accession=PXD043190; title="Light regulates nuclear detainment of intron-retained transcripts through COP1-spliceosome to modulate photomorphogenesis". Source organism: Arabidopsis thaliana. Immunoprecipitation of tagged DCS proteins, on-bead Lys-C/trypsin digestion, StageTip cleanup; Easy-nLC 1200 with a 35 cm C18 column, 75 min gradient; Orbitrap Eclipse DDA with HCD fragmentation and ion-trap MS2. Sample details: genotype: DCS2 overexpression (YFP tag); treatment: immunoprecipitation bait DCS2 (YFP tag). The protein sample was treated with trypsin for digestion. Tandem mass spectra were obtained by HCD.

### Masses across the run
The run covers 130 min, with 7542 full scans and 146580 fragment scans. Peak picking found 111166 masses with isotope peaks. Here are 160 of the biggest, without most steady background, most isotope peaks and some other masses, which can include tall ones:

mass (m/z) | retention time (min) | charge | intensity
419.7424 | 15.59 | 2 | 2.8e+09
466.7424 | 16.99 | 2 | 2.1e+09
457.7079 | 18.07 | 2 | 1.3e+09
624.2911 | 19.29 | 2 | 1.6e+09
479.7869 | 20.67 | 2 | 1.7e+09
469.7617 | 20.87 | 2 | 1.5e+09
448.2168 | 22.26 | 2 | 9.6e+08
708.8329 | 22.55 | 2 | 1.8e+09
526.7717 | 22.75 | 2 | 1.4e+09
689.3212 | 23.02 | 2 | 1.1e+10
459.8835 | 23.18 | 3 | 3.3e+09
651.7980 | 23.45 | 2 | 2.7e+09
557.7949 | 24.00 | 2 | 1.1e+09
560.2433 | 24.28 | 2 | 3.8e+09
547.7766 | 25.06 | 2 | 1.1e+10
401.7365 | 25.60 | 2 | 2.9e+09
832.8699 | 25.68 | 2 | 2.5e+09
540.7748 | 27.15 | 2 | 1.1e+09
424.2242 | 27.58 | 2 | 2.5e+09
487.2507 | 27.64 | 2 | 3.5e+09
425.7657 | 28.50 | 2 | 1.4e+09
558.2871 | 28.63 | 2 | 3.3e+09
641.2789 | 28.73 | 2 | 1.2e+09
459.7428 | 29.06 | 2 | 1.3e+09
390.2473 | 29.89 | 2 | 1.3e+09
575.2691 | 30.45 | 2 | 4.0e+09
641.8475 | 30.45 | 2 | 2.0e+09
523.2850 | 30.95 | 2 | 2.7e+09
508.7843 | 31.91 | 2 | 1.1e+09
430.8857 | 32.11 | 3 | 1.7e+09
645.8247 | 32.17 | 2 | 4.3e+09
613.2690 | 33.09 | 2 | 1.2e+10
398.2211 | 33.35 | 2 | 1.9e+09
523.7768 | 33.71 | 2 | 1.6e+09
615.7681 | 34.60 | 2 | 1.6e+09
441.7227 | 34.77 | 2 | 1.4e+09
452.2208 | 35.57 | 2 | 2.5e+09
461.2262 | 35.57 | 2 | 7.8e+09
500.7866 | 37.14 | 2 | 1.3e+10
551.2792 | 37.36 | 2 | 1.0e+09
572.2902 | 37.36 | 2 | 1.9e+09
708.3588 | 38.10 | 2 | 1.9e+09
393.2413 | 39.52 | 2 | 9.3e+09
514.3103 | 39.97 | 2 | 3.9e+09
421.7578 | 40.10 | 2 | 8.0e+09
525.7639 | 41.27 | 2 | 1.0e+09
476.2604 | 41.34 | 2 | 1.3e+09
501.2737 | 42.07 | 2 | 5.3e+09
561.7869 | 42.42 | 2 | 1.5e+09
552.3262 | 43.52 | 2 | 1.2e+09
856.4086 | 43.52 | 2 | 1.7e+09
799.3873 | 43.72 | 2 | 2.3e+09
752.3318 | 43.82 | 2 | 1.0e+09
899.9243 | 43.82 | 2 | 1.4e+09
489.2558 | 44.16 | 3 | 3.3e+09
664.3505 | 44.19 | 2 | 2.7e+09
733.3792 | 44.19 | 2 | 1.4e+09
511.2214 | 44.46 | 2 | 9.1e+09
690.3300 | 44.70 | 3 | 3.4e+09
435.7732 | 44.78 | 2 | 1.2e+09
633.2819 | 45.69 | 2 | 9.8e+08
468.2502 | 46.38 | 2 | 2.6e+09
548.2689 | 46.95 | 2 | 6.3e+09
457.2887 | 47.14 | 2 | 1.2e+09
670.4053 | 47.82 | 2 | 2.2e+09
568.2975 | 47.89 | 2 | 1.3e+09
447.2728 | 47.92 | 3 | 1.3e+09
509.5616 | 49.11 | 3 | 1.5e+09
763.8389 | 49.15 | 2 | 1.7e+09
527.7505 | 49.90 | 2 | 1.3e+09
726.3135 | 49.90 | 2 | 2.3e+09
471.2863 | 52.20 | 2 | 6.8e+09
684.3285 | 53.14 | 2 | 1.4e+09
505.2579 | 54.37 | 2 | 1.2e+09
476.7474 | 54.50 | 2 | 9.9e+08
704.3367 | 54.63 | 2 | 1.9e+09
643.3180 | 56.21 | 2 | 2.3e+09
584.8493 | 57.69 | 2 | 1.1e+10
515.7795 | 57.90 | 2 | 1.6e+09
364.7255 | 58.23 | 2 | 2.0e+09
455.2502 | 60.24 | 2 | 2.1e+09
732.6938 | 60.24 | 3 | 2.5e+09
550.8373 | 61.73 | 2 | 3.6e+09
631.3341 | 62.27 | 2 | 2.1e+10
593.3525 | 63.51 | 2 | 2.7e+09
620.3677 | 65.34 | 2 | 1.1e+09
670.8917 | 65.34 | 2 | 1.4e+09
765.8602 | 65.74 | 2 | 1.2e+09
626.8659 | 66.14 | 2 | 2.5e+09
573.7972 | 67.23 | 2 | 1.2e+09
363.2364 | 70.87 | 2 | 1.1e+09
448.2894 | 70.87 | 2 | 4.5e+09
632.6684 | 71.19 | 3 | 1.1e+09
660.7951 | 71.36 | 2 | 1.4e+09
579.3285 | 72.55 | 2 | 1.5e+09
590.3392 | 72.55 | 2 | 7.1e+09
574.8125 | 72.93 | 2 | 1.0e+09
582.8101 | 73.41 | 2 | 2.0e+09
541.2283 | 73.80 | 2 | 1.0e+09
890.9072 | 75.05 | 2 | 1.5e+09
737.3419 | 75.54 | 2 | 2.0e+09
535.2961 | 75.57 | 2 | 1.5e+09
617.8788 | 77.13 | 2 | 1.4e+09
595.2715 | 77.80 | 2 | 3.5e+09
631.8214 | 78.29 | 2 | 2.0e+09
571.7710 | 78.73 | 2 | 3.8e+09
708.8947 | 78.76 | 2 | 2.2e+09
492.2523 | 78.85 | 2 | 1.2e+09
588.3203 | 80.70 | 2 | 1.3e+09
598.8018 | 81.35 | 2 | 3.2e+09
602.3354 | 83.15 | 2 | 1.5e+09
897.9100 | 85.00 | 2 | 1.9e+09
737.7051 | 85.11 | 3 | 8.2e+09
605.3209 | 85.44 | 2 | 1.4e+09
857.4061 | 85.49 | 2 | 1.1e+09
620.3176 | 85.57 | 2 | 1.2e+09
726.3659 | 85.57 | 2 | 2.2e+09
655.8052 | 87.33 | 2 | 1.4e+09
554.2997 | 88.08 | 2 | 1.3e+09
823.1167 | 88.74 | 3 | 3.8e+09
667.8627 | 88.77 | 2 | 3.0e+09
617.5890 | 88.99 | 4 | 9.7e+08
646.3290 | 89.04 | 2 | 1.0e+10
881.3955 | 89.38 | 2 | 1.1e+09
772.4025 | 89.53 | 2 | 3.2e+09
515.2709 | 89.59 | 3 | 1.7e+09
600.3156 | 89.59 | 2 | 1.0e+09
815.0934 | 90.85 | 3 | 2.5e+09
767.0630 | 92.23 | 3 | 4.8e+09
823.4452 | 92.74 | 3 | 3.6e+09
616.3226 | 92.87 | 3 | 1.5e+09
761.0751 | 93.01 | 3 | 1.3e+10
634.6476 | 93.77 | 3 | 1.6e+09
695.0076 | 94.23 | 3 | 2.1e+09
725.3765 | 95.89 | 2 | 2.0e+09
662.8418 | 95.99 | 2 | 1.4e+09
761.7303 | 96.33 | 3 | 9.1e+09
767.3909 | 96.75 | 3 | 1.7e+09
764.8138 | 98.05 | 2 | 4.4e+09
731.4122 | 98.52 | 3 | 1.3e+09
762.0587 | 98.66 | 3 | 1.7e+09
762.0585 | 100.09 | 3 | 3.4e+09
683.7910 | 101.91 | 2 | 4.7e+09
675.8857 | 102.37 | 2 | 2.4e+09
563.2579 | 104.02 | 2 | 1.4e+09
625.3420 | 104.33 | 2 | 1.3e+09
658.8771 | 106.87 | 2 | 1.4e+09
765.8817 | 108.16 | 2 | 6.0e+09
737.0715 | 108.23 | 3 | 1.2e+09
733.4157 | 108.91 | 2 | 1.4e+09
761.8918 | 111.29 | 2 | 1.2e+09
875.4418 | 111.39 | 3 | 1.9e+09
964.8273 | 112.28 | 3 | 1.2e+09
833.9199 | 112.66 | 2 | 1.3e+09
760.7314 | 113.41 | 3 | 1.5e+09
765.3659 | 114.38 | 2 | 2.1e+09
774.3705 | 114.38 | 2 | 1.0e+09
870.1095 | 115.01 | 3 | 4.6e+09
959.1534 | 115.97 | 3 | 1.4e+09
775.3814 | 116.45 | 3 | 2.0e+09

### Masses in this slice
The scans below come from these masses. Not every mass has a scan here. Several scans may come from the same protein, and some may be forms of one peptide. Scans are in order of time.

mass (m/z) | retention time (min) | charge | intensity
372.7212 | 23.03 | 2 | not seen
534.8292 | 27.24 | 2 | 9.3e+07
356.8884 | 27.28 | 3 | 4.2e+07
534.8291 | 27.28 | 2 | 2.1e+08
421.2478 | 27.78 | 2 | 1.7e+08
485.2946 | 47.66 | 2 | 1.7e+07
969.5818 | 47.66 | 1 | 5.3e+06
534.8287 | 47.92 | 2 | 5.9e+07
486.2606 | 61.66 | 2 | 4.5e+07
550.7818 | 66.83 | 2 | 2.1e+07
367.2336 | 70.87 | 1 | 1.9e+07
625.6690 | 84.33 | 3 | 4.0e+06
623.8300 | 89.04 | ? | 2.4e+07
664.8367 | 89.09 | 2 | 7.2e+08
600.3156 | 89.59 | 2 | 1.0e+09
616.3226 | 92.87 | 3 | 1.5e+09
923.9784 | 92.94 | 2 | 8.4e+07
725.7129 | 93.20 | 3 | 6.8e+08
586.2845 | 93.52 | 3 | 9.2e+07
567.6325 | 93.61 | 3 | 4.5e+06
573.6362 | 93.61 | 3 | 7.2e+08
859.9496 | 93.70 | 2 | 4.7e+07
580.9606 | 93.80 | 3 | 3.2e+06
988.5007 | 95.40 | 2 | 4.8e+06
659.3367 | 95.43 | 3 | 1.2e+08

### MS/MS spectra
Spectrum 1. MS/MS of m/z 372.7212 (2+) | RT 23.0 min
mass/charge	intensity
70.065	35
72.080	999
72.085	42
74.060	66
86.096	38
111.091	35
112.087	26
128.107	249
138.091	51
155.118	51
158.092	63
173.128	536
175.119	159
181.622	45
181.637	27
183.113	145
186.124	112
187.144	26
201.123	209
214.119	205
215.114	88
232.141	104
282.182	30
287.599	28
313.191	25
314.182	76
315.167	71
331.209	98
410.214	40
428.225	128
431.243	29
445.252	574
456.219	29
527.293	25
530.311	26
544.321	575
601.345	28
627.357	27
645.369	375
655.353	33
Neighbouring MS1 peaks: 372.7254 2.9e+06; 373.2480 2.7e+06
Candidate: VTVNVGR [near certain]
Peak labels: 72.080 is imm. V, 74.060 is imm. T, 112.087 is imm. R-NH3, 158.092 is y1-NH3+, 173.128 is a2+, 175.119 is y1+, 183.113 is b2-H2O+, 186.124 is int VN-CO, 201.123 is b2+, 214.119 is int VN, 215.114 is y2-NH3+, 232.141 is y2+, 282.182 is b3-H2O+, 314.182 is y3-NH3+, 315.167 is int TVN, 331.209 is y3+, 428.225 is y4-NH3+, 445.252 is y4+, 527.293 is y5-NH3+, 544.321 is y5+, 627.357 is y6-H2O+, 645.369 is y6+

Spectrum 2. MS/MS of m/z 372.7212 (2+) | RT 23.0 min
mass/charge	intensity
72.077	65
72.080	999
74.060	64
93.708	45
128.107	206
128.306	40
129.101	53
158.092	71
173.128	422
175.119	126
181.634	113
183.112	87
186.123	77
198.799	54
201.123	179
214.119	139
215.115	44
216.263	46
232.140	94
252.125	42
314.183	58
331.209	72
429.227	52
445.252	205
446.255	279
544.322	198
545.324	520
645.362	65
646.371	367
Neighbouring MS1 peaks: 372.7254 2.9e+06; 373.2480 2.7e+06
The same precursor as scan 1 and at about the same time. Recurring here: that scan's b2+, y1+, y2+, y3+, y4+, y5+ and y6+.
Candidate: VTVNVGR [near certain]
Peak labels: 72.080 is imm. V, 74.060 is imm. T, 158.092 is y1-NH3+, 173.128 is a2+, 175.119 is y1+, 183.112 is b2-H2O+, 186.123 is int VN-CO, 201.123 is b2+, 214.119 is int VN, 215.115 is y2-NH3+, 232.140 is y2+, 314.183 is y3-NH3+, 331.209 is y3+, 445.252 is y4+, 544.322 is y5+, 645.362 is y6+

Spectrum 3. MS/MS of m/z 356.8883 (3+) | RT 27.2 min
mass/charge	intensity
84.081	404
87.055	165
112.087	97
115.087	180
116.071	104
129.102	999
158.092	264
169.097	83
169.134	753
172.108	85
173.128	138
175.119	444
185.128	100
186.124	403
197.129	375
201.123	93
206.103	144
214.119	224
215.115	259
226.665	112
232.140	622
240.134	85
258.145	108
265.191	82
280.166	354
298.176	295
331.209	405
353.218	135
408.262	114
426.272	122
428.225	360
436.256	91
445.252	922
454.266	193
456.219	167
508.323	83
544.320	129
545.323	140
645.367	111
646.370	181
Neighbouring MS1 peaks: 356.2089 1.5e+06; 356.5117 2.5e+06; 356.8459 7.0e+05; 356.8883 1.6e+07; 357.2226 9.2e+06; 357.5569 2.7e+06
Compared with scan 1, this peptide measures about 324.22 Da heavier. The peaks in common include that scan's y1+, y2+, y3+, y4+, y5+ and y6+.
Candidate: VKPVTVNVGR [near certain]
Peak labels: 84.081 is imm. K-NH3, 87.055 is imm. N, 112.087 is imm. R-NH3, 158.092 is y1-NH3+, 175.119 is y1+, 215.115 is y2-NH3+, 232.140 is y2+, 280.166 is int PVT-H2O, 298.176 is int PVT, 331.209 is y3+, 426.272 is int KPVT, 428.225 is y4-NH3+, 445.252 is y4+, 544.320 is y5+, 645.367 is y6+

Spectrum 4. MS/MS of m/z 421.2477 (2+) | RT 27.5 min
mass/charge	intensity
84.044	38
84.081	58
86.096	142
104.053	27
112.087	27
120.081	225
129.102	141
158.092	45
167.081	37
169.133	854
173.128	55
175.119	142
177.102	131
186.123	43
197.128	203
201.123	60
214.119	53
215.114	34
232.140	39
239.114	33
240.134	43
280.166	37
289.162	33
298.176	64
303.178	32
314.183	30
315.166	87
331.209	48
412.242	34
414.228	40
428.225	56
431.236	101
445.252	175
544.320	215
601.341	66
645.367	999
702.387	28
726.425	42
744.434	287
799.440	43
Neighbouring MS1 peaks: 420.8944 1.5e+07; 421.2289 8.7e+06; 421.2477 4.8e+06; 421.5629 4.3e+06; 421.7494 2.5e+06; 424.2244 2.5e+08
Relative to scan 1, this peptide measures about 97.05 Da heavier. The peaks in common include that scan's y1+, y2+, y3+, y4+, y5+ and y6+. Shifted by that mass: that scan's b2+ to 298.176 (b3+ here).
Candidate: PVTVNVGR [near certain]
Peak labels: 112.087 is imm. R-NH3, 158.092 is y1-NH3+, 169.133 is a2+, 173.128 is int VT-CO, 175.119 is y1+, 186.123 is int VN-CO, 197.128 is b2+, 201.123 is int VT, 214.119 is int VN, 215.114 is y2-NH3+, 232.140 is y2+, 280.166 is b3-H2O+, 298.176 is b3+, 314.183 is y3-NH3+, 315.166 is int TVN, 331.209 is y3+, 412.242 is precursor-H2O++, 428.225 is y4-NH3+, 445.252 is y4+, 544.320 is y5+, 645.367 is y6+, 726.425 is y7-H2O+, 744.434 is y7+

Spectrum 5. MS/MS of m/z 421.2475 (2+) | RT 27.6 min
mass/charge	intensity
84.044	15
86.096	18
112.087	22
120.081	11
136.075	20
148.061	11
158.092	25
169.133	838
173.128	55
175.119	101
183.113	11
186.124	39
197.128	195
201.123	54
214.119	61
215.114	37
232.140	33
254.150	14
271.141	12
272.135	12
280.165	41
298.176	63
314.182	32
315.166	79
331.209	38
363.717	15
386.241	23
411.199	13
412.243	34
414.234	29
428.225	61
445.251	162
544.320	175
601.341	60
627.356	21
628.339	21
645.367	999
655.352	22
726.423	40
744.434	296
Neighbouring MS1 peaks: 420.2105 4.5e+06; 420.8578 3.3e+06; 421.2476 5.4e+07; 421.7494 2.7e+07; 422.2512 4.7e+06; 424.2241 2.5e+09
Same precursor as scan 4 and at about the same time. Recurring here: that scan's b3+, y1+, y2+, y3+, y4+, y5+, y6+ and y7+.
Candidate: PVTVNVGR [near certain]
Peak labels: 112.087 is imm. R-NH3, 158.092 is y1-NH3+, 169.133 is a2+, 173.128 is int VT-CO, 175.119 is y1+, 183.113 is int VT-H2O, 186.124 is int VN-CO, 197.128 is b2+, 201.123 is int VT, 214.119 is int VN, 215.114 is y2-NH3+, 232.140 is y2+, 271.141 is int NVG, 280.165 is b3-H2O+, 298.176 is b3+, 314.182 is y3-NH3+, 315.166 is int TVN, 331.209 is y3+, 363.717 is y7-H2O++, 412.243 is precursor-H2O++, 414.234 is int VTVN, 428.225 is y4-NH3+, 445.251 is y4+, 544.320 is y5+, 627.356 is y6-H2O+, 628.339 is y6-NH3+, 645.367 is y6+, 726.423 is y7-H2O+, 744.434 is y7+

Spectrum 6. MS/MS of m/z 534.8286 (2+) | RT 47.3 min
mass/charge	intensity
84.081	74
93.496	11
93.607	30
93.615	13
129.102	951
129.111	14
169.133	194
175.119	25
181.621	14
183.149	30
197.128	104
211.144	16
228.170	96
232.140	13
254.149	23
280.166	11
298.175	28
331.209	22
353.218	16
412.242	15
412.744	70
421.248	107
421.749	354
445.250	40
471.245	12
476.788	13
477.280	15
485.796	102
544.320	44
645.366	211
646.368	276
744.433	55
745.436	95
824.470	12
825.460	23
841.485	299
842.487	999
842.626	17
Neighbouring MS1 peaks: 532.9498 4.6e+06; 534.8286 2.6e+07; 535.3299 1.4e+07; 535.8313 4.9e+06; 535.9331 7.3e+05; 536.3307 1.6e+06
The same neutral mass as scan 3, in a different charge state, but 20 min later. The peaks in common include scan 3's y1+, y2+, y3+, y4+, y5+ and y6+.
Candidate: VKPVTVNVGR [near certain]
Peak labels: 84.081 is imm. K-NH3, 175.119 is y1+, 211.144 is b2-NH3+, 228.170 is b2+, 232.140 is y2+, 280.166 is int PVT-H2O, 298.175 is int PVT, 331.209 is y3+, 412.242 is y8-H2O++, 421.248 is y8++, 445.250 is y4+, 544.320 is y5+, 645.366 is y6+, 744.433 is y7+, 841.485 is y8+

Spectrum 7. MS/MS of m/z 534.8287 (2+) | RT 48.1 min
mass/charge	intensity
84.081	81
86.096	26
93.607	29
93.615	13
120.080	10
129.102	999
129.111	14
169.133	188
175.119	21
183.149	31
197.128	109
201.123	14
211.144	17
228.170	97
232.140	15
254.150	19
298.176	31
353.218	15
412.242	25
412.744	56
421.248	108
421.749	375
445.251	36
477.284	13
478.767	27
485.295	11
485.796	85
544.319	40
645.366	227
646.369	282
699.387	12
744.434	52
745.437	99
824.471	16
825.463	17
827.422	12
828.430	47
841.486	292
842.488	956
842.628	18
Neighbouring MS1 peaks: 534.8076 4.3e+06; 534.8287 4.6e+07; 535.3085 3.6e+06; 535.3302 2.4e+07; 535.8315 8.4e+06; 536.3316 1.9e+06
The same precursor as scan 6. The peaks in common include scan 6's y1+, y2+, y4+, y5+, y6+, y7+, y8+ and y8++.
Candidate: VKPVTVNVGR [near certain]
Peak labels: 84.081 is imm. K-NH3, 175.119 is y1+, 211.144 is b2-NH3+, 228.170 is b2+, 232.140 is y2+, 298.176 is int PVT, 412.242 is y8-H2O++, 421.248 is y8++, 445.251 is y4+, 485.295 is y9++, 544.319 is y5+, 645.366 is y6+, 744.434 is y7+, 841.486 is y8+

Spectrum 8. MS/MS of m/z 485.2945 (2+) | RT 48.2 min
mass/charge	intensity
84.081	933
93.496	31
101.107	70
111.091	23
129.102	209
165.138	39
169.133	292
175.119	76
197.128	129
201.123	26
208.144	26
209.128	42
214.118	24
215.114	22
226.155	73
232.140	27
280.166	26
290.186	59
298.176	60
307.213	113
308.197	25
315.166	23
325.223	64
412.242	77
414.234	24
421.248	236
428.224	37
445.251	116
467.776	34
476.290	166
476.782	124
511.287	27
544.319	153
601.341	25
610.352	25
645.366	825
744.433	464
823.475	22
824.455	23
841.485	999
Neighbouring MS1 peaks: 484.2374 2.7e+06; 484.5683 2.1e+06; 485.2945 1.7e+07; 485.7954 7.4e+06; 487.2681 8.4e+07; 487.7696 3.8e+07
Compared with scan 6, the neutral mass is about 99.07 Da lighter. Shared peaks include scan 6's y1+, y2+, y4+, y5+, y6+, y7+, y8+ and y8++.
Candidate: KPVTVNVGR [near certain]
Peak labels: 84.081 is imm. K-NH3, 101.107 is a1+, 169.133 is int PV-CO, 175.119 is y1+, 197.128 is int PV, 201.123 is int VT, 208.144 is b2-H2O+, 209.128 is b2-NH3+, 214.118 is int VN, 215.114 is y2-NH3+, 226.155 is b2+, 232.140 is y2+, 280.166 is int PVT-H2O, 298.176 is int PVT, 307.213 is b3-H2O+, 308.197 is b3-NH3+, 315.166 is int TVN, 325.223 is b3+, 412.242 is y8-H2O++, 414.234 is int VTVN, 421.248 is y8++, 428.224 is y4-NH3+, 445.251 is y4+, 476.290 is precursor-H2O++, 476.782 is precursor-NH3++, 511.287 is int PVTVN, 544.319 is y5+, 610.352 is int PVTVNV, 645.366 is y6+, 744.433 is y7+, 823.475 is y8-H2O+, 824.455 is y8-NH3+, 841.485 is y8+

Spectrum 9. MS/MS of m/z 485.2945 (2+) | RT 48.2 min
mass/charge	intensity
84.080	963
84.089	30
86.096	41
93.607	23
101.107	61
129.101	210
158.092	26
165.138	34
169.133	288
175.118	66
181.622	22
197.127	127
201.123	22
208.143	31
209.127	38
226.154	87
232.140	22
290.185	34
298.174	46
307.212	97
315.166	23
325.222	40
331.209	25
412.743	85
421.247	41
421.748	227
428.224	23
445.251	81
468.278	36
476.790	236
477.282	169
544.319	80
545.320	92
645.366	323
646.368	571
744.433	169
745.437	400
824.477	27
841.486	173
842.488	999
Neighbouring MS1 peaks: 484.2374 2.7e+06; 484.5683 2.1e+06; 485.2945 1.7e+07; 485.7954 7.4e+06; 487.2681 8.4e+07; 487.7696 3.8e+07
Same precursor as scan 8 and at about the same time. Recurring here: that scan's y1+, y2+, y4+, y5+, y6+, y7+, y8+ and y8++.
Candidate: KPVTVNVGR [near certain]
Peak labels: 84.080 is imm. K-NH3, 101.107 is a1+, 158.092 is y1-NH3+, 175.118 is y1+, 208.143 is b2-H2O+, 209.127 is b2-NH3+, 226.154 is b2+, 232.140 is y2+, 298.174 is int PVT, 307.212 is b3-H2O+, 315.166 is int TVN, 325.222 is b3+, 331.209 is y3+, 421.247 is y8++, 428.224 is y4-NH3+, 445.251 is y4+, 544.319 is y5+, 645.366 is y6+, 744.433 is y7+, 841.486 is y8+

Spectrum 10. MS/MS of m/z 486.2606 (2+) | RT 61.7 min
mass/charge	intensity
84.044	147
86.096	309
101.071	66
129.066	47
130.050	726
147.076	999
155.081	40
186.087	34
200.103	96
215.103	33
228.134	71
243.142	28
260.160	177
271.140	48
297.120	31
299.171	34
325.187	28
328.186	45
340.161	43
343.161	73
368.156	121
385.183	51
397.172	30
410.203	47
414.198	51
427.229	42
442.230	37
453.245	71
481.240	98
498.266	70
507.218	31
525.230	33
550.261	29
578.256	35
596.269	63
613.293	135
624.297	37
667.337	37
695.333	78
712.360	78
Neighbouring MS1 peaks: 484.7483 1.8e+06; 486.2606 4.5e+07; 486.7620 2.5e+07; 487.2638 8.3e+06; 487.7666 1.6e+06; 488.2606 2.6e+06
Candidate: AGAANLDVIQ [near certain]
Peak labels: 84.044 is imm. Q-NH3, 86.096 is imm. L/I, 101.071 is a2+, 129.066 is b2+, 130.050 is y1-NH3+, 147.076 is y1+, 186.087 is int AN, 200.103 is b3+, 215.103 is int DV, 228.134 is int NL, 260.160 is y2+, 271.140 is b4+, 299.171 is int ANL, 328.186 is int LDV, 343.161 is int NLD, 368.156 is b5-NH3+, 385.183 is b5+, 414.198 is int ANLD, 442.230 is int NLDV, 481.240 is b6-NH3+, 498.266 is b6+, 596.269 is b7-NH3+, 613.293 is b7+, 695.333 is b8-NH3+, 712.360 is b8+

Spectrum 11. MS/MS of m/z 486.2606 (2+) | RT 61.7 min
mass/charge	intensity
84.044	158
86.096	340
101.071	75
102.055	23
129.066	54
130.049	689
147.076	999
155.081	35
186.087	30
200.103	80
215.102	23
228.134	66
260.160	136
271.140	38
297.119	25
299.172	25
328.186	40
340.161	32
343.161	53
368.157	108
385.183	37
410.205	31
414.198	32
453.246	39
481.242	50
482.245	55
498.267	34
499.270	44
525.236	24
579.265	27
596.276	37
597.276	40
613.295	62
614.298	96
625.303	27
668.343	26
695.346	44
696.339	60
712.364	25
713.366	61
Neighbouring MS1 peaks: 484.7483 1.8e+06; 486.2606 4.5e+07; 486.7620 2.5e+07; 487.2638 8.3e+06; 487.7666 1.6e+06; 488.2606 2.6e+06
Same precursor as scan 10 and at about the same time. Shared peaks include scan 10's b3+, b4+, b5+, b6+, b7+, b8+, y1+ and y2+.
Candidate: AGAANLDVIQ [near certain]
Peak labels: 84.044 is imm. Q-NH3, 86.096 is imm. L/I, 101.071 is a2+, 129.066 is b2+, 130.049 is y1-NH3+, 147.076 is y1+, 186.087 is int AN, 200.103 is b3+, 215.102 is int DV, 228.134 is int NL, 260.160 is y2+, 271.140 is b4+, 299.172 is int ANL, 328.186 is int LDV, 343.161 is int NLD, 368.157 is b5-NH3+, 385.183 is b5+, 414.198 is int ANLD, 481.242 is b6-NH3+, 498.267 is b6+, 613.295 is b7+, 712.364 is b8+

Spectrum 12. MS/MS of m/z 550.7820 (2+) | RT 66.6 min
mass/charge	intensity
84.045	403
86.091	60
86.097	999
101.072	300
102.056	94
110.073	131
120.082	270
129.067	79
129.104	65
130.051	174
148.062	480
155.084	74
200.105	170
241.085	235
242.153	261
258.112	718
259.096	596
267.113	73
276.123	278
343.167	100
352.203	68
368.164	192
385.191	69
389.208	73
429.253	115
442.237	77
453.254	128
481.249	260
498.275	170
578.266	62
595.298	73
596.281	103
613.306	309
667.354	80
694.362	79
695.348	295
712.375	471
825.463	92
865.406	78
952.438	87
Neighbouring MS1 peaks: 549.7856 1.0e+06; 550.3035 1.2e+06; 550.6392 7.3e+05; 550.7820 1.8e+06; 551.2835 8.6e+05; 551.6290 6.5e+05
Relative to scan 10, this peptide measures about 129.04 Da heavier. Shared peaks include scan 10's b2+, b3+, b5+, b6+, b7+ and b8+. Shifted by that mass: scan 10's y1+ to 276.123 (y2+ here), y2+ to 389.208 (y3+ here).
Candidate: AGAANLDVIQE [near certain]
Peak labels: 84.045 is imm. E-H2O, 86.097 is imm. L/I, 101.072 is a2+, 102.056 is imm. E, 129.067 is b2+, 130.051 is y1-H2O+, 148.062 is y1+, 200.105 is b3+, 242.153 is int IQ, 258.112 is y2-H2O+, 259.096 is y2-NH3+, 276.123 is y2+, 343.167 is int NLD, 368.164 is b5-NH3+, 385.191 is b5+, 389.208 is y3+, 442.237 is int NLDV, 481.249 is b6-NH3+, 498.275 is b6+, 595.298 is b7-H2O+, 596.281 is b7-NH3+, 613.306 is b7+, 694.362 is b8-H2O+, 695.348 is b8-NH3+, 712.375 is b8+, 825.463 is b9+

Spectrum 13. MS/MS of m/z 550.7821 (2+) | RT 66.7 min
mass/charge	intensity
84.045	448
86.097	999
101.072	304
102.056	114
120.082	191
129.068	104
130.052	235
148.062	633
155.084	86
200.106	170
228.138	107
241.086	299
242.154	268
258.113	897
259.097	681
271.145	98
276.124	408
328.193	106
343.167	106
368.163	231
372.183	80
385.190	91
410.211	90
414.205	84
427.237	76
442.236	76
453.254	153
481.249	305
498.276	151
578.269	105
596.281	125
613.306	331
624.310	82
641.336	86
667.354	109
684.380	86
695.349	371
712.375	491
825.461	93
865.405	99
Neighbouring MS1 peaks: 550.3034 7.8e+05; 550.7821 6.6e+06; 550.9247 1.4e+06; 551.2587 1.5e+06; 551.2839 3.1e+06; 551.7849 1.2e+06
Same precursor as scan 12 and at about the same time. Recurring here: that scan's b3+, b5+, b6+, b7+, b8+, b9+, y1+ and y2+.
Candidate: AGAANLDVIQE [near certain]
Peak labels: 84.045 is imm. E-H2O, 86.097 is imm. L/I, 101.072 is a2+, 102.056 is imm. E, 129.068 is b2+, 130.052 is y1-H2O+, 148.062 is y1+, 200.106 is b3+, 228.138 is int NL, 242.154 is int IQ, 258.113 is y2-H2O+, 259.097 is y2-NH3+, 271.145 is b4+, 276.124 is y2+, 328.193 is int LDV, 343.167 is int NLD, 368.163 is b5-NH3+, 372.183 is y3-NH3+, 385.190 is b5+, 414.205 is int ANLD, 442.236 is int NLDV, 481.249 is b6-NH3+, 498.276 is b6+, 596.281 is b7-NH3+, 613.306 is b7+, 684.380 is a8+, 695.349 is b8-NH3+, 712.375 is b8+, 825.461 is b9+

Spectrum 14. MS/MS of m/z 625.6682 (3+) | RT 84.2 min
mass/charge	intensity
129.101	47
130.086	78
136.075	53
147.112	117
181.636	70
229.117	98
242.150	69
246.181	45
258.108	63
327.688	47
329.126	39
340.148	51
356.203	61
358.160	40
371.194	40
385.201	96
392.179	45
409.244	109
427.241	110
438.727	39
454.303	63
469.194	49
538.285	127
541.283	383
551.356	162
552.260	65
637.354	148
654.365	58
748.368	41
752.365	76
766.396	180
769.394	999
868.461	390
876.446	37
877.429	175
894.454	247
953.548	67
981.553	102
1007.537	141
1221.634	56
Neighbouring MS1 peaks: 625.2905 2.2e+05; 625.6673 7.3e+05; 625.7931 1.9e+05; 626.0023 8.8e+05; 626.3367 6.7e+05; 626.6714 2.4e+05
Candidate: RAGAANLDVIQEVEYVK [near certain]
Peak labels: 129.101 is y1-H2O+, 130.086 is y1-NH3+, 136.075 is imm. Y, 147.112 is y1+, 229.117 is int LD, 242.150 is int IQ, 246.181 is y2+, 258.108 is int QE, 327.688 is b7++, 340.148 is int EVE-H2O, 356.203 is b4+, 358.160 is int EVE, 371.194 is int IQE, 385.201 is b8++, 392.179 is int VEY, 409.244 is y3+, 427.241 is b5+, 438.727 is y7-H2O++, 538.285 is y4+, 541.283 is b6+, 637.354 is y5+, 654.365 is b7+, 752.365 is b8-NH3+, 766.396 is y6+, 769.394 is b8+, 868.461 is b9+, 876.446 is y7-H2O+, 877.429 is y7-NH3+, 894.454 is y7+, 953.548 is a10+, 981.553 is b10+, 1007.537 is y8+, 1221.634 is y10+

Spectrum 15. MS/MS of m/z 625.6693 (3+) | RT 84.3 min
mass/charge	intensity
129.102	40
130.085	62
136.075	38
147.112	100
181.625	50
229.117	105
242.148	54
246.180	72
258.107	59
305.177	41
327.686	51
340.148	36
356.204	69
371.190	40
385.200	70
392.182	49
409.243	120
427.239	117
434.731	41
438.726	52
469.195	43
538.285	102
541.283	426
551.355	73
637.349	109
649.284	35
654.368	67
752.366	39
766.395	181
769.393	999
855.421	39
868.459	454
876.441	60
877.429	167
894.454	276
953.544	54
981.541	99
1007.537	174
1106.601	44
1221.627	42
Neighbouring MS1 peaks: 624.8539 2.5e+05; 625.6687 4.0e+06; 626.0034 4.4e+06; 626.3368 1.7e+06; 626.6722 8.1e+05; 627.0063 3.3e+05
Same precursor as scan 14 and at about the same time. Recurring here: that scan's y2+, y3+, y4+, y5+, y6+, y7+, y8+ and y10+.
Candidate: RAGAANLDVIQEVEYVK [near certain]
Peak labels: 129.102 is y1-H2O+, 130.085 is y1-NH3+, 136.075 is imm. Y, 147.112 is y1+, 229.117 is int LD, 242.148 is int IQ, 246.180 is y2+, 258.107 is int QE, 327.686 is b7++, 356.204 is b4+, 371.190 is int IQE, 385.200 is b8++, 392.182 is int VEY, 409.243 is y3+, 427.239 is b5+, 434.731 is b9++, 438.726 is y7-H2O++, 538.285 is y4+, 541.283 is b6+, 637.349 is y5+, 654.368 is b7+, 752.366 is b8-NH3+, 766.395 is y6+, 769.393 is b8+, 868.459 is b9+, 876.441 is y7-H2O+, 877.429 is y7-NH3+, 894.454 is y7+, 953.544 is a10+, 981.541 is b10+, 1007.537 is y8+, 1106.601 is y9+, 1221.627 is y10+

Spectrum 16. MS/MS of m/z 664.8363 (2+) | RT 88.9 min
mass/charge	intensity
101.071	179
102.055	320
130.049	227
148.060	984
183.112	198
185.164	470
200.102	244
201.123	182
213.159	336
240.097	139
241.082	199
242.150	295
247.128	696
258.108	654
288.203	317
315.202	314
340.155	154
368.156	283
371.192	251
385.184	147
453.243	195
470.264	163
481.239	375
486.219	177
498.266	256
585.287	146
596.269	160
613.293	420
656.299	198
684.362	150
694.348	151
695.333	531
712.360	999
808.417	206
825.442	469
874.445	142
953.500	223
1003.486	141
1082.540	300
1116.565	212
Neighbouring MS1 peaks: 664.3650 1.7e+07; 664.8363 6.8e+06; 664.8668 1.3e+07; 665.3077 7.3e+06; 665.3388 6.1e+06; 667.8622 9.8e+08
Against scan 13, the neutral mass is about 228.11 Da heavier. Recurring here: that scan's b3+, b5+, b6+, b7+, b8+, b9+ and y1+.
Candidate: AGAANLDVIQEVE [near certain]
Peak labels: 101.071 is a2+, 102.055 is imm. E, 130.049 is y1-H2O+, 148.060 is y1+, 185.164 is int VI-CO, 200.102 is b3+, 213.159 is int VI, 240.097 is int QE-H2O, 242.150 is int IQ, 247.128 is y2+, 258.108 is int QE, 368.156 is b5-NH3+, 371.192 is int IQE, 385.184 is b5+, 481.239 is b6-NH3+, 486.219 is y4-H2O+, 498.266 is b6+, 596.269 is b7-NH3+, 613.293 is b7+, 684.362 is a8+, 694.348 is b8-H2O+, 695.333 is b8-NH3+, 712.360 is b8+, 808.417 is b9-NH3+, 825.442 is b9+, 953.500 is b10+, 1082.540 is b11+

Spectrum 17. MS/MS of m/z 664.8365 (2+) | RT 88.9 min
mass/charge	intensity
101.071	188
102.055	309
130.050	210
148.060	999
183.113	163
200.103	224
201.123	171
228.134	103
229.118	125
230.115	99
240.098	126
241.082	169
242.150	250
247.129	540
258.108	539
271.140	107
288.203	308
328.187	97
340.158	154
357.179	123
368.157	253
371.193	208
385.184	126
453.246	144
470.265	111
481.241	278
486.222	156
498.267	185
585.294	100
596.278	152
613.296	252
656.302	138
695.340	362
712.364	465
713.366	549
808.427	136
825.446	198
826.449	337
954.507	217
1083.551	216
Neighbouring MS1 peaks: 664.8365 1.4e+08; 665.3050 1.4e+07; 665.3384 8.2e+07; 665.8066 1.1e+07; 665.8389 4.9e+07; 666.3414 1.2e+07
Same precursor as scan 16 and at about the same time. Shared peaks include that scan's b3+, b5+, b6+, b7+, b8+, b9+, y1+ and y2+.
Candidate: AGAANLDVIQEVE [near certain]
Peak labels: 101.071 is a2+, 102.055 is imm. E, 130.050 is y1-H2O+, 148.060 is y1+, 200.103 is b3+, 228.134 is int NL, 229.118 is y2-H2O+, 230.115 is int QE-CO, 240.098 is int QE-H2O, 242.150 is int IQ, 247.129 is y2+, 258.108 is int QE, 271.140 is b4+, 328.187 is int LDV, 357.179 is int QEV, 368.157 is b5-NH3+, 371.193 is int IQE, 385.184 is b5+, 481.241 is b6-NH3+, 486.222 is y4-H2O+, 498.267 is b6+, 613.296 is b7+, 695.340 is b8-NH3+, 712.364 is b8+, 808.427 is b9-NH3+, 825.446 is b9+

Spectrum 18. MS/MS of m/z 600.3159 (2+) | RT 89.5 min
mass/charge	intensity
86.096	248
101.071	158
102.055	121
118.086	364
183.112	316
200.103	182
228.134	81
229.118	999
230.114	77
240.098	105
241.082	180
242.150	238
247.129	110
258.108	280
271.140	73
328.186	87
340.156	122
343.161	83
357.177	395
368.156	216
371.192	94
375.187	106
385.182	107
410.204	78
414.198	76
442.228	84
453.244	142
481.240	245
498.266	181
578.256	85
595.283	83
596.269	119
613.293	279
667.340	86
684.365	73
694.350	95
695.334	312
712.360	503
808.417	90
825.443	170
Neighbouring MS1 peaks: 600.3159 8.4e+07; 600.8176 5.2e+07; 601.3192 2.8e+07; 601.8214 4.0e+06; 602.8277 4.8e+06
Relative to scan 13, this peptide measures about 99.07 Da heavier. The peaks in common include scan 13's b3+, b4+, b5+, b6+, b7+, b8+ and b9+. Moved by the same mass: scan 13's y1+ to 247.129 (y2+ here), y2+ to 375.187 (y3+ here).
Candidate: AGAANLDVIQEV [near certain]
Peak labels: 86.096 is imm. L/I, 101.071 is a2+, 102.055 is imm. E, 118.086 is y1+, 200.103 is b3+, 228.134 is int NL, 229.118 is y2-H2O+, 230.114 is int QE-CO, 240.098 is int QE-H2O, 242.150 is int IQ, 247.129 is y2+, 258.108 is int QE, 271.140 is b4+, 328.186 is int LDV, 343.161 is int NLD, 357.177 is y3-H2O+, 368.156 is b5-NH3+, 371.192 is int IQE, 375.187 is y3+, 385.182 is b5+, 414.198 is int ANLD, 442.228 is int NLDV, 481.240 is b6-NH3+, 498.266 is b6+, 595.283 is b7-H2O+, 596.269 is b7-NH3+, 613.293 is b7+, 684.365 is a8+, 694.350 is b8-H2O+, 695.334 is b8-NH3+, 712.360 is b8+, 808.417 is b9-NH3+, 825.443 is b9+

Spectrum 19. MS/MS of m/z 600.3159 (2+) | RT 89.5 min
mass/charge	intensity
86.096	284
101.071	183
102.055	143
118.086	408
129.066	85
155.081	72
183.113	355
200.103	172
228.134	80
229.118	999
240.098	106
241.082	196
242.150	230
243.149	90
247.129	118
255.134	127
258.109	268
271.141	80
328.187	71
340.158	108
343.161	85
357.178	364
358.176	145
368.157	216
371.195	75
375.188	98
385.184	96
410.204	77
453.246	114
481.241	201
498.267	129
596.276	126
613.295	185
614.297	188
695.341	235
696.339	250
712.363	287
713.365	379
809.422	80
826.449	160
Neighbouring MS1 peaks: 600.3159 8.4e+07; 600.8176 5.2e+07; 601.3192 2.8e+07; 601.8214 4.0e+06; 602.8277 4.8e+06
Same precursor as scan 18 and at about the same time. Shared peaks include that scan's b4+, b5+, b6+, b7+, b8+, y1+, y2+ and y3+.
Candidate: AGAANLDVIQEV [near certain]
Peak labels: 86.096 is imm. L/I, 101.071 is a2+, 102.055 is imm. E, 118.086 is y1+, 129.066 is b2+, 200.103 is b3+, 228.134 is int NL, 229.118 is y2-H2O+, 240.098 is int QE-H2O, 242.150 is int IQ, 247.129 is y2+, 258.109 is int QE, 271.141 is b4+, 328.187 is int LDV, 343.161 is int NLD, 357.178 is y3-H2O+, 368.157 is b5-NH3+, 371.195 is int IQE, 375.188 is y3+, 385.184 is b5+, 481.241 is b6-NH3+, 498.267 is b6+, 613.295 is b7+, 695.341 is b8-NH3+, 712.363 is b8+

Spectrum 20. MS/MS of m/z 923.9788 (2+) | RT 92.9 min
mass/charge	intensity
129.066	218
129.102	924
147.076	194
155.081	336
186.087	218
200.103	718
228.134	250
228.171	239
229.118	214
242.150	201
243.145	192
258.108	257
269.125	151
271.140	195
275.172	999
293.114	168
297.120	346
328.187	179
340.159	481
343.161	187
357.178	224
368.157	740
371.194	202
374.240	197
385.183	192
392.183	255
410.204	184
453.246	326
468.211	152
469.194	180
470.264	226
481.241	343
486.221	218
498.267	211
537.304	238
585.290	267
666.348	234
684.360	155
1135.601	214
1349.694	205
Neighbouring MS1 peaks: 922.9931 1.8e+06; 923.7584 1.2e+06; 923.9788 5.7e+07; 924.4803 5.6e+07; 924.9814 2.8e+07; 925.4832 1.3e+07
Relative to scan 17, this peptide measures about 518.28 Da heavier. The peaks in common include that scan's b3+, b4+, b5+ and b6+. Moved by the same mass: scan 17's y1+ to 666.348 (y5+ here).
Candidate: AGAANLDVIQEVEYVKQ [near certain]
Peak labels: 129.066 is b2+, 147.076 is y1+, 186.087 is int AN, 200.103 is b3+, 228.134 is int NL, 228.171 is int VK, 229.118 is int LD, 242.150 is int IQ, 243.145 is a4+, 258.108 is int QE, 271.140 is b4+, 275.172 is y2+, 293.114 is int EY, 328.187 is int LDV, 343.161 is int NLD, 357.178 is int QEV, 368.157 is b5-NH3+, 371.194 is int IQE, 374.240 is y3+, 385.183 is b5+, 392.183 is int VEY, 470.264 is int VIQE, 481.241 is b6-NH3+, 486.221 is int QEVE, 498.267 is b6+, 537.304 is y4+, 666.348 is y5+, 1135.601 is y9+, 1349.694 is y11+

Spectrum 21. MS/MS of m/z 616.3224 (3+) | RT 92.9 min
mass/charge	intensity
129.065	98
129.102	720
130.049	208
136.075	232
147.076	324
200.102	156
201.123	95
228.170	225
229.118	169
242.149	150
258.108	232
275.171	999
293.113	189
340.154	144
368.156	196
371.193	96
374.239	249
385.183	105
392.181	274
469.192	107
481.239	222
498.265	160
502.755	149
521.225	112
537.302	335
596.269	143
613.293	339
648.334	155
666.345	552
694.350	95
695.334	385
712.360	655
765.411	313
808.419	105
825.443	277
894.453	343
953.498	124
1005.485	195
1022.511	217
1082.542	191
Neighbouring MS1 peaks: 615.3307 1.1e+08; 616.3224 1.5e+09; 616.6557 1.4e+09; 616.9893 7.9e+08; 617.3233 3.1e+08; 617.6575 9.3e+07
The same neutral mass as scan 20, in a different charge state and at about the same time. The peaks in common include scan 20's b3+, b5+, b6+, y1+, y2+, y3+, y4+ and y5+.
Candidate: AGAANLDVIQEVEYVKQ [near certain]
Peak labels: 129.065 is b2+, 130.049 is y1-NH3+, 136.075 is imm. Y, 147.076 is y1+, 200.102 is b3+, 201.123 is int LD-CO, 228.170 is int VK, 229.118 is int LD, 242.149 is int IQ, 258.108 is int QE, 275.171 is y2+, 293.113 is int EY, 368.156 is b5-NH3+, 371.193 is int IQE, 374.239 is y3+, 385.183 is b5+, 392.181 is int VEY, 481.239 is b6-NH3+, 498.265 is b6+, 502.755 is y8-H2O++, 521.225 is int EVEY, 537.302 is y4+, 596.269 is b7-NH3+, 613.293 is b7+, 648.334 is y5-H2O+, 666.345 is y5+, 694.350 is b8-H2O+, 695.334 is b8-NH3+, 712.360 is b8+, 765.411 is y6+, 808.419 is b9-NH3+, 825.443 is b9+, 894.453 is y7+, 953.498 is b10+, 1005.485 is y8-NH3+, 1022.511 is y8+, 1082.542 is b11+

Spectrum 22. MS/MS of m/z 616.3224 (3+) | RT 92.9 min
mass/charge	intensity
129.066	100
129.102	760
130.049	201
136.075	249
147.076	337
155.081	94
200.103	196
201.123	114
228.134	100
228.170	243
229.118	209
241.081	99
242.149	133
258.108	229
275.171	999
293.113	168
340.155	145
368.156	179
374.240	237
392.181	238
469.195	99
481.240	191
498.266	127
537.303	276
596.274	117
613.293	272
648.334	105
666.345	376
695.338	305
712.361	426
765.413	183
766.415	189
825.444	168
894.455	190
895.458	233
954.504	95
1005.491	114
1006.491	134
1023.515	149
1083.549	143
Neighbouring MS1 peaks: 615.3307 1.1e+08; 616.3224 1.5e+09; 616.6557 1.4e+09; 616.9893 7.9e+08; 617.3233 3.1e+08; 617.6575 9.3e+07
Same precursor as scan 21 and at about the same time. Shared peaks include scan 21's b9+, y1+, y2+, y3+, y4+, y5+, y6+ and y7+.
Candidate: AGAANLDVIQEVEYVKQ [near certain]
Peak labels: 129.066 is b2+, 130.049 is y1-NH3+, 136.075 is imm. Y, 147.076 is y1+, 200.103 is b3+, 201.123 is int LD-CO, 228.134 is int NL, 228.170 is int VK, 229.118 is int LD, 242.149 is int IQ, 258.108 is int QE, 275.171 is y2+, 293.113 is int EY, 368.156 is b5-NH3+, 374.240 is y3+, 392.181 is int VEY, 481.240 is b6-NH3+, 498.266 is b6+, 537.303 is y4+, 613.293 is b7+, 648.334 is y5-H2O+, 666.345 is y5+, 695.338 is b8-NH3+, 712.361 is b8+, 765.413 is y6+, 825.444 is b9+, 894.455 is y7+, 1005.491 is y8-NH3+, 1006.491 is y8-NH3+ iso1

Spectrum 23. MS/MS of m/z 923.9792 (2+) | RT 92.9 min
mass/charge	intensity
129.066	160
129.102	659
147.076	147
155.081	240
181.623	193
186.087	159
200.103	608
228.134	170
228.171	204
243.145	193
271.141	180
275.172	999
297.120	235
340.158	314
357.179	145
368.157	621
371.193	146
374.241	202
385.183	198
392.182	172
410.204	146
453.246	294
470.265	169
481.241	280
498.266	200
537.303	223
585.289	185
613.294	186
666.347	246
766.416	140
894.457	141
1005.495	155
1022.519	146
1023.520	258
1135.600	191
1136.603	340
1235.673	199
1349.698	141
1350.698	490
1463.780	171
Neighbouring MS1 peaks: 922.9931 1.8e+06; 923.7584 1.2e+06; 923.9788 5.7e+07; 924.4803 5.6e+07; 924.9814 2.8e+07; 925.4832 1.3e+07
The same precursor as scan 20 and at about the same time. The peaks in common include scan 20's b6+, y1+, y2+, y3+, y4+, y5+, y9+ and y11+.
Candidate: AGAANLDVIQEVEYVKQ [near certain]
Peak labels: 129.066 is b2+, 147.076 is y1+, 186.087 is int AN, 200.103 is b3+, 228.134 is int NL, 228.171 is int VK, 243.145 is a4+, 271.141 is b4+, 275.172 is y2+, 357.179 is int QEV, 368.157 is b5-NH3+, 371.193 is int IQE, 374.241 is y3+, 385.183 is b5+, 392.182 is int VEY, 470.265 is int VIQE, 481.241 is b6-NH3+, 498.266 is b6+, 537.303 is y4+, 613.294 is b7+, 666.347 is y5+, 894.457 is y7+, 1005.495 is y8-NH3+, 1022.519 is y8+, 1135.600 is y9+, 1349.698 is y11+

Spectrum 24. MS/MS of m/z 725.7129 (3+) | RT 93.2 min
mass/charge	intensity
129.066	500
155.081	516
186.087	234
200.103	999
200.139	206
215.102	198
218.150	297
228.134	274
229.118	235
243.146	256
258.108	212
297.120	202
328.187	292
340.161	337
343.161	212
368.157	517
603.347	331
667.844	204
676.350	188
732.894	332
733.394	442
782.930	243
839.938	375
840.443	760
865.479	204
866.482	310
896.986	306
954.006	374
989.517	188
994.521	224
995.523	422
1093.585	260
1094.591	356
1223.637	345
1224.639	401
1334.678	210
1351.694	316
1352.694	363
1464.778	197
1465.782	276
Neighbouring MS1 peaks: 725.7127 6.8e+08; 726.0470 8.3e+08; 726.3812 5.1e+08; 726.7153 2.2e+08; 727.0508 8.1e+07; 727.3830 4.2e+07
Relative to scan 21, this peptide measures about 328.17 Da heavier. Recurring here: that scan's b2+ and b3+. Shifted by that mass: that scan's y2+ to 603.347 (y5+ here), y4+ to 865.479 (y7+ here), y5+ to 994.521 (y8+ here), y6+ to 1093.585 (y9+ here).
Candidate: AGAANLDVIQEVEYVKQEAK [very likely]
Peak labels: 129.066 is b2+, 200.103 is b3+, 200.139 is y2-H2O+, 218.150 is y2+, 328.187 is int LDV, 343.161 is int NLD, 368.157 is b5-NH3+, 603.347 is y5+, 865.479 is y7+, 994.521 is y8+, 1093.585 is y9+

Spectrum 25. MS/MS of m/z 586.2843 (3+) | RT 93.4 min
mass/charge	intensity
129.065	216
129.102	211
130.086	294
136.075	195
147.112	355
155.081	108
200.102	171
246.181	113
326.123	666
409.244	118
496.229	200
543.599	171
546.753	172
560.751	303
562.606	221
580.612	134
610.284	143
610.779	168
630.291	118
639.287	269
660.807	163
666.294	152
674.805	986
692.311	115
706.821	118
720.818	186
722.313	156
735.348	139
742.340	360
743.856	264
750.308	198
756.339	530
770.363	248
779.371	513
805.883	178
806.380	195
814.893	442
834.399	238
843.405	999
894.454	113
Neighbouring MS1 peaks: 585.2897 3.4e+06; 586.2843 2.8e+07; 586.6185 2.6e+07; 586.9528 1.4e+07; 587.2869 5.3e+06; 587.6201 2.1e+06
Compared with scan 14, this peptide measures about 118.15 Da lighter. Shared peaks include that scan's y1+, y2+, y3+ and y7+. Shifted by that mass: scan 14's b9+ to 750.308 (b8+ here).
Candidate: AGAANLDVIQEVEYVK + a calcium ion in place of two protons (+37.947 Da) (site open) [very likely]
Peak labels: 129.065 is b2+, 129.102 is y1-H2O+, 130.086 is y1-NH3+, 136.075 is imm. Y, 147.112 is y1+, 200.102 is b3+, 246.181 is y2+, 409.244 is y3+, 543.599 is y14+++, 562.606 is y15+++, 580.612 is precursor-NH3+++, 630.291 is y10++, 722.313 is a8+, 735.348 is y12-NH3++, 743.856 is y12++, 750.308 is b8+, 770.363 is y13-H2O++, 779.371 is y13++, 805.883 is y14-H2O++, 806.380 is y14-NH3++, 814.893 is y14++, 834.399 is y15-H2O++, 843.405 is y15++, 894.454 is y7+

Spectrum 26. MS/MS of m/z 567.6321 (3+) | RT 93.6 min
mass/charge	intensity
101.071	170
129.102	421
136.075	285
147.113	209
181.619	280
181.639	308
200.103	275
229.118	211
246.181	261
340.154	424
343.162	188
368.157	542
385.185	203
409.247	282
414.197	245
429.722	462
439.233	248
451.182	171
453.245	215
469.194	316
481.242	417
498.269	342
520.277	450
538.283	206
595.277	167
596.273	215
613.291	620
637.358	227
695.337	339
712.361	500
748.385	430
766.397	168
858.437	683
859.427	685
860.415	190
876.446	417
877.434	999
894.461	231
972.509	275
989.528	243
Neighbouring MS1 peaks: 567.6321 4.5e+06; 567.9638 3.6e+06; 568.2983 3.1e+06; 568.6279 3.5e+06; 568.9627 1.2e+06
Candidate: no confident match

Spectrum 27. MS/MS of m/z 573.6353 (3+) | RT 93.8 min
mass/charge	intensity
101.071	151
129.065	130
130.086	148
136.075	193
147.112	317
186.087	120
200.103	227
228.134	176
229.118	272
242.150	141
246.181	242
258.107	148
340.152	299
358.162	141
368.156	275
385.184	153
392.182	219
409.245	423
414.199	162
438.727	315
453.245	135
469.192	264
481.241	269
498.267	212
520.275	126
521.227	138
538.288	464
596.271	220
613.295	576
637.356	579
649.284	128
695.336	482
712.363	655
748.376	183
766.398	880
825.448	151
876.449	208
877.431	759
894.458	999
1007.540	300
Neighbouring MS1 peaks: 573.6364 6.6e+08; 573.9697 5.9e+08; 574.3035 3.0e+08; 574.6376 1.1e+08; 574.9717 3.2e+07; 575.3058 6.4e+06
Compared with scan 25, the neutral mass is about 37.95 Da lighter. Shared peaks include that scan's b2+, b3+, y1+, y2+, y3+ and y7+. Moved by the same mass: that scan's b8+ to 712.363.
Candidate: AGAANLDVIQEVEYVK [near certain]
Peak labels: 101.071 is a2+, 129.065 is b2+, 130.086 is y1-NH3+, 136.075 is imm. Y, 147.112 is y1+, 186.087 is int AN, 200.103 is b3+, 228.134 is int NL, 229.118 is int LD, 242.150 is int IQ, 246.181 is y2+, 258.107 is int QE, 340.152 is int EVE-H2O, 358.162 is int EVE, 368.156 is b5-NH3+, 385.184 is b5+, 392.182 is int VEY, 409.245 is y3+, 414.199 is int ANLD, 438.727 is y7-H2O++, 481.241 is b6-NH3+, 498.267 is b6+, 520.275 is y4-H2O+, 521.227 is int EVEY, 538.288 is y4+, 596.271 is b7-NH3+, 613.295 is b7+, 637.356 is y5+, 695.336 is b8-NH3+, 712.363 is b8+, 766.398 is y6+, 825.448 is b9+, 876.449 is y7-H2O+, 877.431 is y7-NH3+, 894.458 is y7+, 1007.540 is y8+

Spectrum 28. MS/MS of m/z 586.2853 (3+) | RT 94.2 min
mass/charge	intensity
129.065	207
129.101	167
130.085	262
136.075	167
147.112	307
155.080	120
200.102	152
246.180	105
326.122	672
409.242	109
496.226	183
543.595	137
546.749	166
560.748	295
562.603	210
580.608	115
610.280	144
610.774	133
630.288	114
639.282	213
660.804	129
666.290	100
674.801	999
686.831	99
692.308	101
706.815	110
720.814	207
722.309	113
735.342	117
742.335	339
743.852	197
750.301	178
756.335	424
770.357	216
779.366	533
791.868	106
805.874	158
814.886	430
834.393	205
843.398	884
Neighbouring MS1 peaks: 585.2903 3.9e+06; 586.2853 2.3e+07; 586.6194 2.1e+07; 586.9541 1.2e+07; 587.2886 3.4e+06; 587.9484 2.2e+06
Same precursor as scan 25. The peaks in common include that scan's y3+, y10++, y12++, y13++, y14++, y14+++, y15++ and y15+++.
Candidate: AGAANLDVIQEVEYVK, carrying a calcium ion in place of two protons (+37.947 Da) at an undetermined site [very likely]
Peak labels: 129.065 is b2+, 129.101 is y1-H2O+, 130.085 is y1-NH3+, 136.075 is imm. Y, 147.112 is y1+, 200.102 is b3+, 246.180 is y2+, 409.242 is y3+, 543.595 is y14+++, 562.603 is y15+++, 580.608 is precursor-NH3+++, 630.288 is y10++, 686.831 is y11++, 722.309 is a8+, 735.342 is y12-NH3++, 743.852 is y12++, 750.301 is b8+, 770.357 is y13-H2O++, 779.366 is y13++, 805.874 is y14-H2O++, 814.886 is y14++, 834.393 is y15-H2O++, 843.398 is y15++

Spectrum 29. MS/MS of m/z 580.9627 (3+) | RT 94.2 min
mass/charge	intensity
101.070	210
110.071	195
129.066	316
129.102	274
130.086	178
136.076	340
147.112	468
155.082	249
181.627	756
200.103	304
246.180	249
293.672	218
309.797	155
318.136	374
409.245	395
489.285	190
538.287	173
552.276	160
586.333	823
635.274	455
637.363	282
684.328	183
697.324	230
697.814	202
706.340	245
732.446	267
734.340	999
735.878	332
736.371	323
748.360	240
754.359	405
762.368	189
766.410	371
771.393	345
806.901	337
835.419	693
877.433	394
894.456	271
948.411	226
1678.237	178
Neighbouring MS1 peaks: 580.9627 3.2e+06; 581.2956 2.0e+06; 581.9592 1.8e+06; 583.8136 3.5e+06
Against scan 27, the neutral mass is about 21.98 Da heavier. The peaks in common include scan 27's b2+, b3+, y1+, y2+, y3+, y4+ and y7+. Moved by the same mass: scan 27's b7+ to 635.274, b8+ to 734.340.
Candidate: AGAANLDVIQEVEYVK, carrying a sodium ion in place of a proton (+21.982 Da) at an undetermined site [very likely]
Peak labels: 101.070 is a2+, 129.066 is b2+, 129.102 is y1-H2O+, 130.086 is y1-NH3+, 136.076 is imm. Y, 147.112 is y1+, 200.103 is b3+, 246.180 is y2+, 409.245 is y3+, 538.287 is y4+, 635.274 is b7+, 734.340 is b8+, 735.878 is y12++, 771.393 is y13++, 835.419 is y15++, 877.433 is y7-NH3+, 894.456 is y7+

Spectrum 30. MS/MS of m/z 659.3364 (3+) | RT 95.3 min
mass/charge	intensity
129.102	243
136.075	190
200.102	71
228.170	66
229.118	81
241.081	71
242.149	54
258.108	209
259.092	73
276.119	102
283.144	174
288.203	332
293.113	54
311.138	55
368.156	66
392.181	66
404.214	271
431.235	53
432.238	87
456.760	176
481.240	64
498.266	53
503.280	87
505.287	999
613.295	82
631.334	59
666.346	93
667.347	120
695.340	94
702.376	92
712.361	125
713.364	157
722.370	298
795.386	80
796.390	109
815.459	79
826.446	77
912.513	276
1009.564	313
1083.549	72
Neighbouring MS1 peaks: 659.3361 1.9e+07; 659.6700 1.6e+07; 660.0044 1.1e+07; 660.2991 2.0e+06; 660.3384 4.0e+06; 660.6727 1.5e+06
Compared with scan 21, this peptide measures about 129.04 Da heavier. Recurring here: that scan's b3+, b6+, b7+ and b8+. Shifted by that mass: scan 21's y1+ to 276.119 (y2+ here), y2+ to 404.214 (y3+ here), y3+ to 503.280 (y4+ here), y4+ to 666.346 (y5+ here), y5+ to 795.386 (y6+ here).
Candidate: AGAANLDVIQEVEYVKQE [near certain]
Peak labels: 136.075 is imm. Y, 200.102 is b3+, 258.108 is y2-H2O+, 259.092 is y2-NH3+, 276.119 is y2+, 368.156 is b5-NH3+, 392.181 is int VEY, 404.214 is y3+, 481.240 is b6-NH3+, 498.266 is b6+, 503.280 is y4+, 613.295 is b7+, 666.346 is y5+, 695.340 is b8-NH3+, 712.361 is b8+, 795.386 is y6+

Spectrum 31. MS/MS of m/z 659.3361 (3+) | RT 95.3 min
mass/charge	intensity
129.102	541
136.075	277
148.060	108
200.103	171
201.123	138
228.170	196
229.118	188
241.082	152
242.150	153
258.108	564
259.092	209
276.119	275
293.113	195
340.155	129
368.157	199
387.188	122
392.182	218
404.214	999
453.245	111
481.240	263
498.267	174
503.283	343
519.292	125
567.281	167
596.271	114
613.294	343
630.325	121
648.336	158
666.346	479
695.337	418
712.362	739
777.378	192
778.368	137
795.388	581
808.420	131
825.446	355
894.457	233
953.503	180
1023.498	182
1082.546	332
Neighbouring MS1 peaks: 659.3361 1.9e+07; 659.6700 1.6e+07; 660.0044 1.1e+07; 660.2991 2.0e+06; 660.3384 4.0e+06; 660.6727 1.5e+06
The same precursor as scan 30 and at about the same time. The peaks in common include scan 30's b6+, b7+, b8+, y2+, y3+, y4+, y5+ and y6+.
Candidate: AGAANLDVIQEVEYVKQE [near certain]
Peak labels: 136.075 is imm. Y, 148.060 is y1+, 200.103 is b3+, 201.123 is int LD-CO, 228.170 is int VK, 229.118 is int LD, 242.150 is int IQ, 258.108 is y2-H2O+, 259.092 is y2-NH3+, 276.119 is y2+, 293.113 is int EY, 368.157 is b5-NH3+, 387.188 is y3-NH3+, 392.182 is int VEY, 404.214 is y3+, 481.240 is b6-NH3+, 498.267 is b6+, 503.283 is y4+, 519.292 is int YVKQ, 567.281 is y9-H2O++, 596.271 is b7-NH3+, 613.294 is b7+, 648.336 is y5-H2O+, 666.346 is y5+, 695.337 is b8-NH3+, 712.362 is b8+, 777.378 is y6-H2O+, 778.368 is y6-NH3+, 795.388 is y6+, 808.420 is b9-NH3+, 825.446 is b9+, 894.457 is y7+, 953.503 is b10+, 1023.498 is y8+, 1082.546 is b11+

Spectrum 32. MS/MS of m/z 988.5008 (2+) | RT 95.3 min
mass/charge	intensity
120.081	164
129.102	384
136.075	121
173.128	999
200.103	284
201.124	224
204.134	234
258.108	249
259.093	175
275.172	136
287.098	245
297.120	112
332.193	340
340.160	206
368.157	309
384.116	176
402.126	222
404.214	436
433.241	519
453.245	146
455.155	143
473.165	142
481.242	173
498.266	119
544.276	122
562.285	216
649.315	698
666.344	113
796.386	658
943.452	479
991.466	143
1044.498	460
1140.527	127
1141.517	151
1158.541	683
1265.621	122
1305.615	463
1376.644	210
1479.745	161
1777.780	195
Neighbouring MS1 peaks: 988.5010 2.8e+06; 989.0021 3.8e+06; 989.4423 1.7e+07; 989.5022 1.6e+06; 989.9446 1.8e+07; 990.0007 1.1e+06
Same neutral mass as scan 30, at another charge and at about the same time. Shared peaks include scan 30's b3+, b6+, y3+ and y5+.
Candidate: AGAANLDVIQEVEYVKQE [toss-up]
Peak labels: 136.075 is imm. Y, 200.103 is b3+, 258.108 is y2-H2O+, 259.093 is y2-NH3+, 368.157 is b5-NH3+, 404.214 is y3+, 481.242 is b6-NH3+, 498.266 is b6+, 649.315 is y5-NH3+, 666.344 is y5+

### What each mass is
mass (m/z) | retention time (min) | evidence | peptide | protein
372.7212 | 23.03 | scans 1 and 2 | VTVNVGR | RH35 (or a close relative)
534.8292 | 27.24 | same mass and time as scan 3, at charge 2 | VKPVTVNVGR | RH35 (or a close relative)
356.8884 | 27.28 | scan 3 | VKPVTVNVGR | RH35 (or a close relative)
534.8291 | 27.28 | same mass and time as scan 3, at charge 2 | VKPVTVNVGR | RH35 (or a close relative)
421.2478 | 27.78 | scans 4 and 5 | PVTVNVGR | RH35 (or a close relative)
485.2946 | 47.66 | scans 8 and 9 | KPVTVNVGR | RH35 (or a close relative)
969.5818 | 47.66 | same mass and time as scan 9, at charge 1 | KPVTVNVGR | RH35 (or a close relative)
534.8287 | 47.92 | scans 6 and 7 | VKPVTVNVGR | RH35 (or a close relative)
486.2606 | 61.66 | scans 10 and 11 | AGAANLDVIQ | RH35 (or a close relative)
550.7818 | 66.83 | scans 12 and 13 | AGAANLDVIQE | RH35 (or a close relative)
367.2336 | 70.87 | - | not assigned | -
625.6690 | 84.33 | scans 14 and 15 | RAGAANLDVIQEVEYVK | RH35 (or a close relative)
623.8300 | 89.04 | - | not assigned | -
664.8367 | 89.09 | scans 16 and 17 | AGAANLDVIQEVE | RH35 (or a close relative)
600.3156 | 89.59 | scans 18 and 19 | AGAANLDVIQEV | RH35 (or a close relative)
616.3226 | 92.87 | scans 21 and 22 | AGAANLDVIQEVEYVKQ | RH35 (or a close relative)
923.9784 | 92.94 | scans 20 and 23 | AGAANLDVIQEVEYVKQ | RH35 (or a close relative)
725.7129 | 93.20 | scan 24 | AGAANLDVIQEVEYVKQEAK | RH35 (or a close relative)
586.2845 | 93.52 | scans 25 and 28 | AGAANLDVIQEVEYVK with a calcium ion in place of two protons (+37.947 Da); the site is not settled | RH35 (or a close relative)
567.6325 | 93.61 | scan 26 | not assigned | -
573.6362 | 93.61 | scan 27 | AGAANLDVIQEVEYVK | RH35 (or a close relative)
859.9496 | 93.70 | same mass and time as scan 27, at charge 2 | AGAANLDVIQEVEYVK | RH35 (or a close relative)
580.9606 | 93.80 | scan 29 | AGAANLDVIQEVEYVK with a sodium ion in place of a proton (+21.982 Da); the site is not settled | RH35 (or a close relative)
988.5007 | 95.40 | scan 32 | AGAANLDVIQEVEYVKQE (uncertain) | RH35 (or a close relative), if the peptide is right
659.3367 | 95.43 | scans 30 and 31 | AGAANLDVIQEVEYVKQE | RH35 (or a close relative)

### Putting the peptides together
- Scans 1, 2, 3, 4, 5, 6, 7, 8, 9, 10, 11, 12, 13, 14, 15, 16, 17, 18, 19, 20, 21, 22, 23, 24, 25, 27, 28, 29, 30 and 31: 13 peptides of DEAD-box ATP-dependent RNA helicase 35 (RH35, Q9LU46). These scans cover residues 356-385 of its 591 residues. Each could also come from a close relative. Scan 32 may belong here too.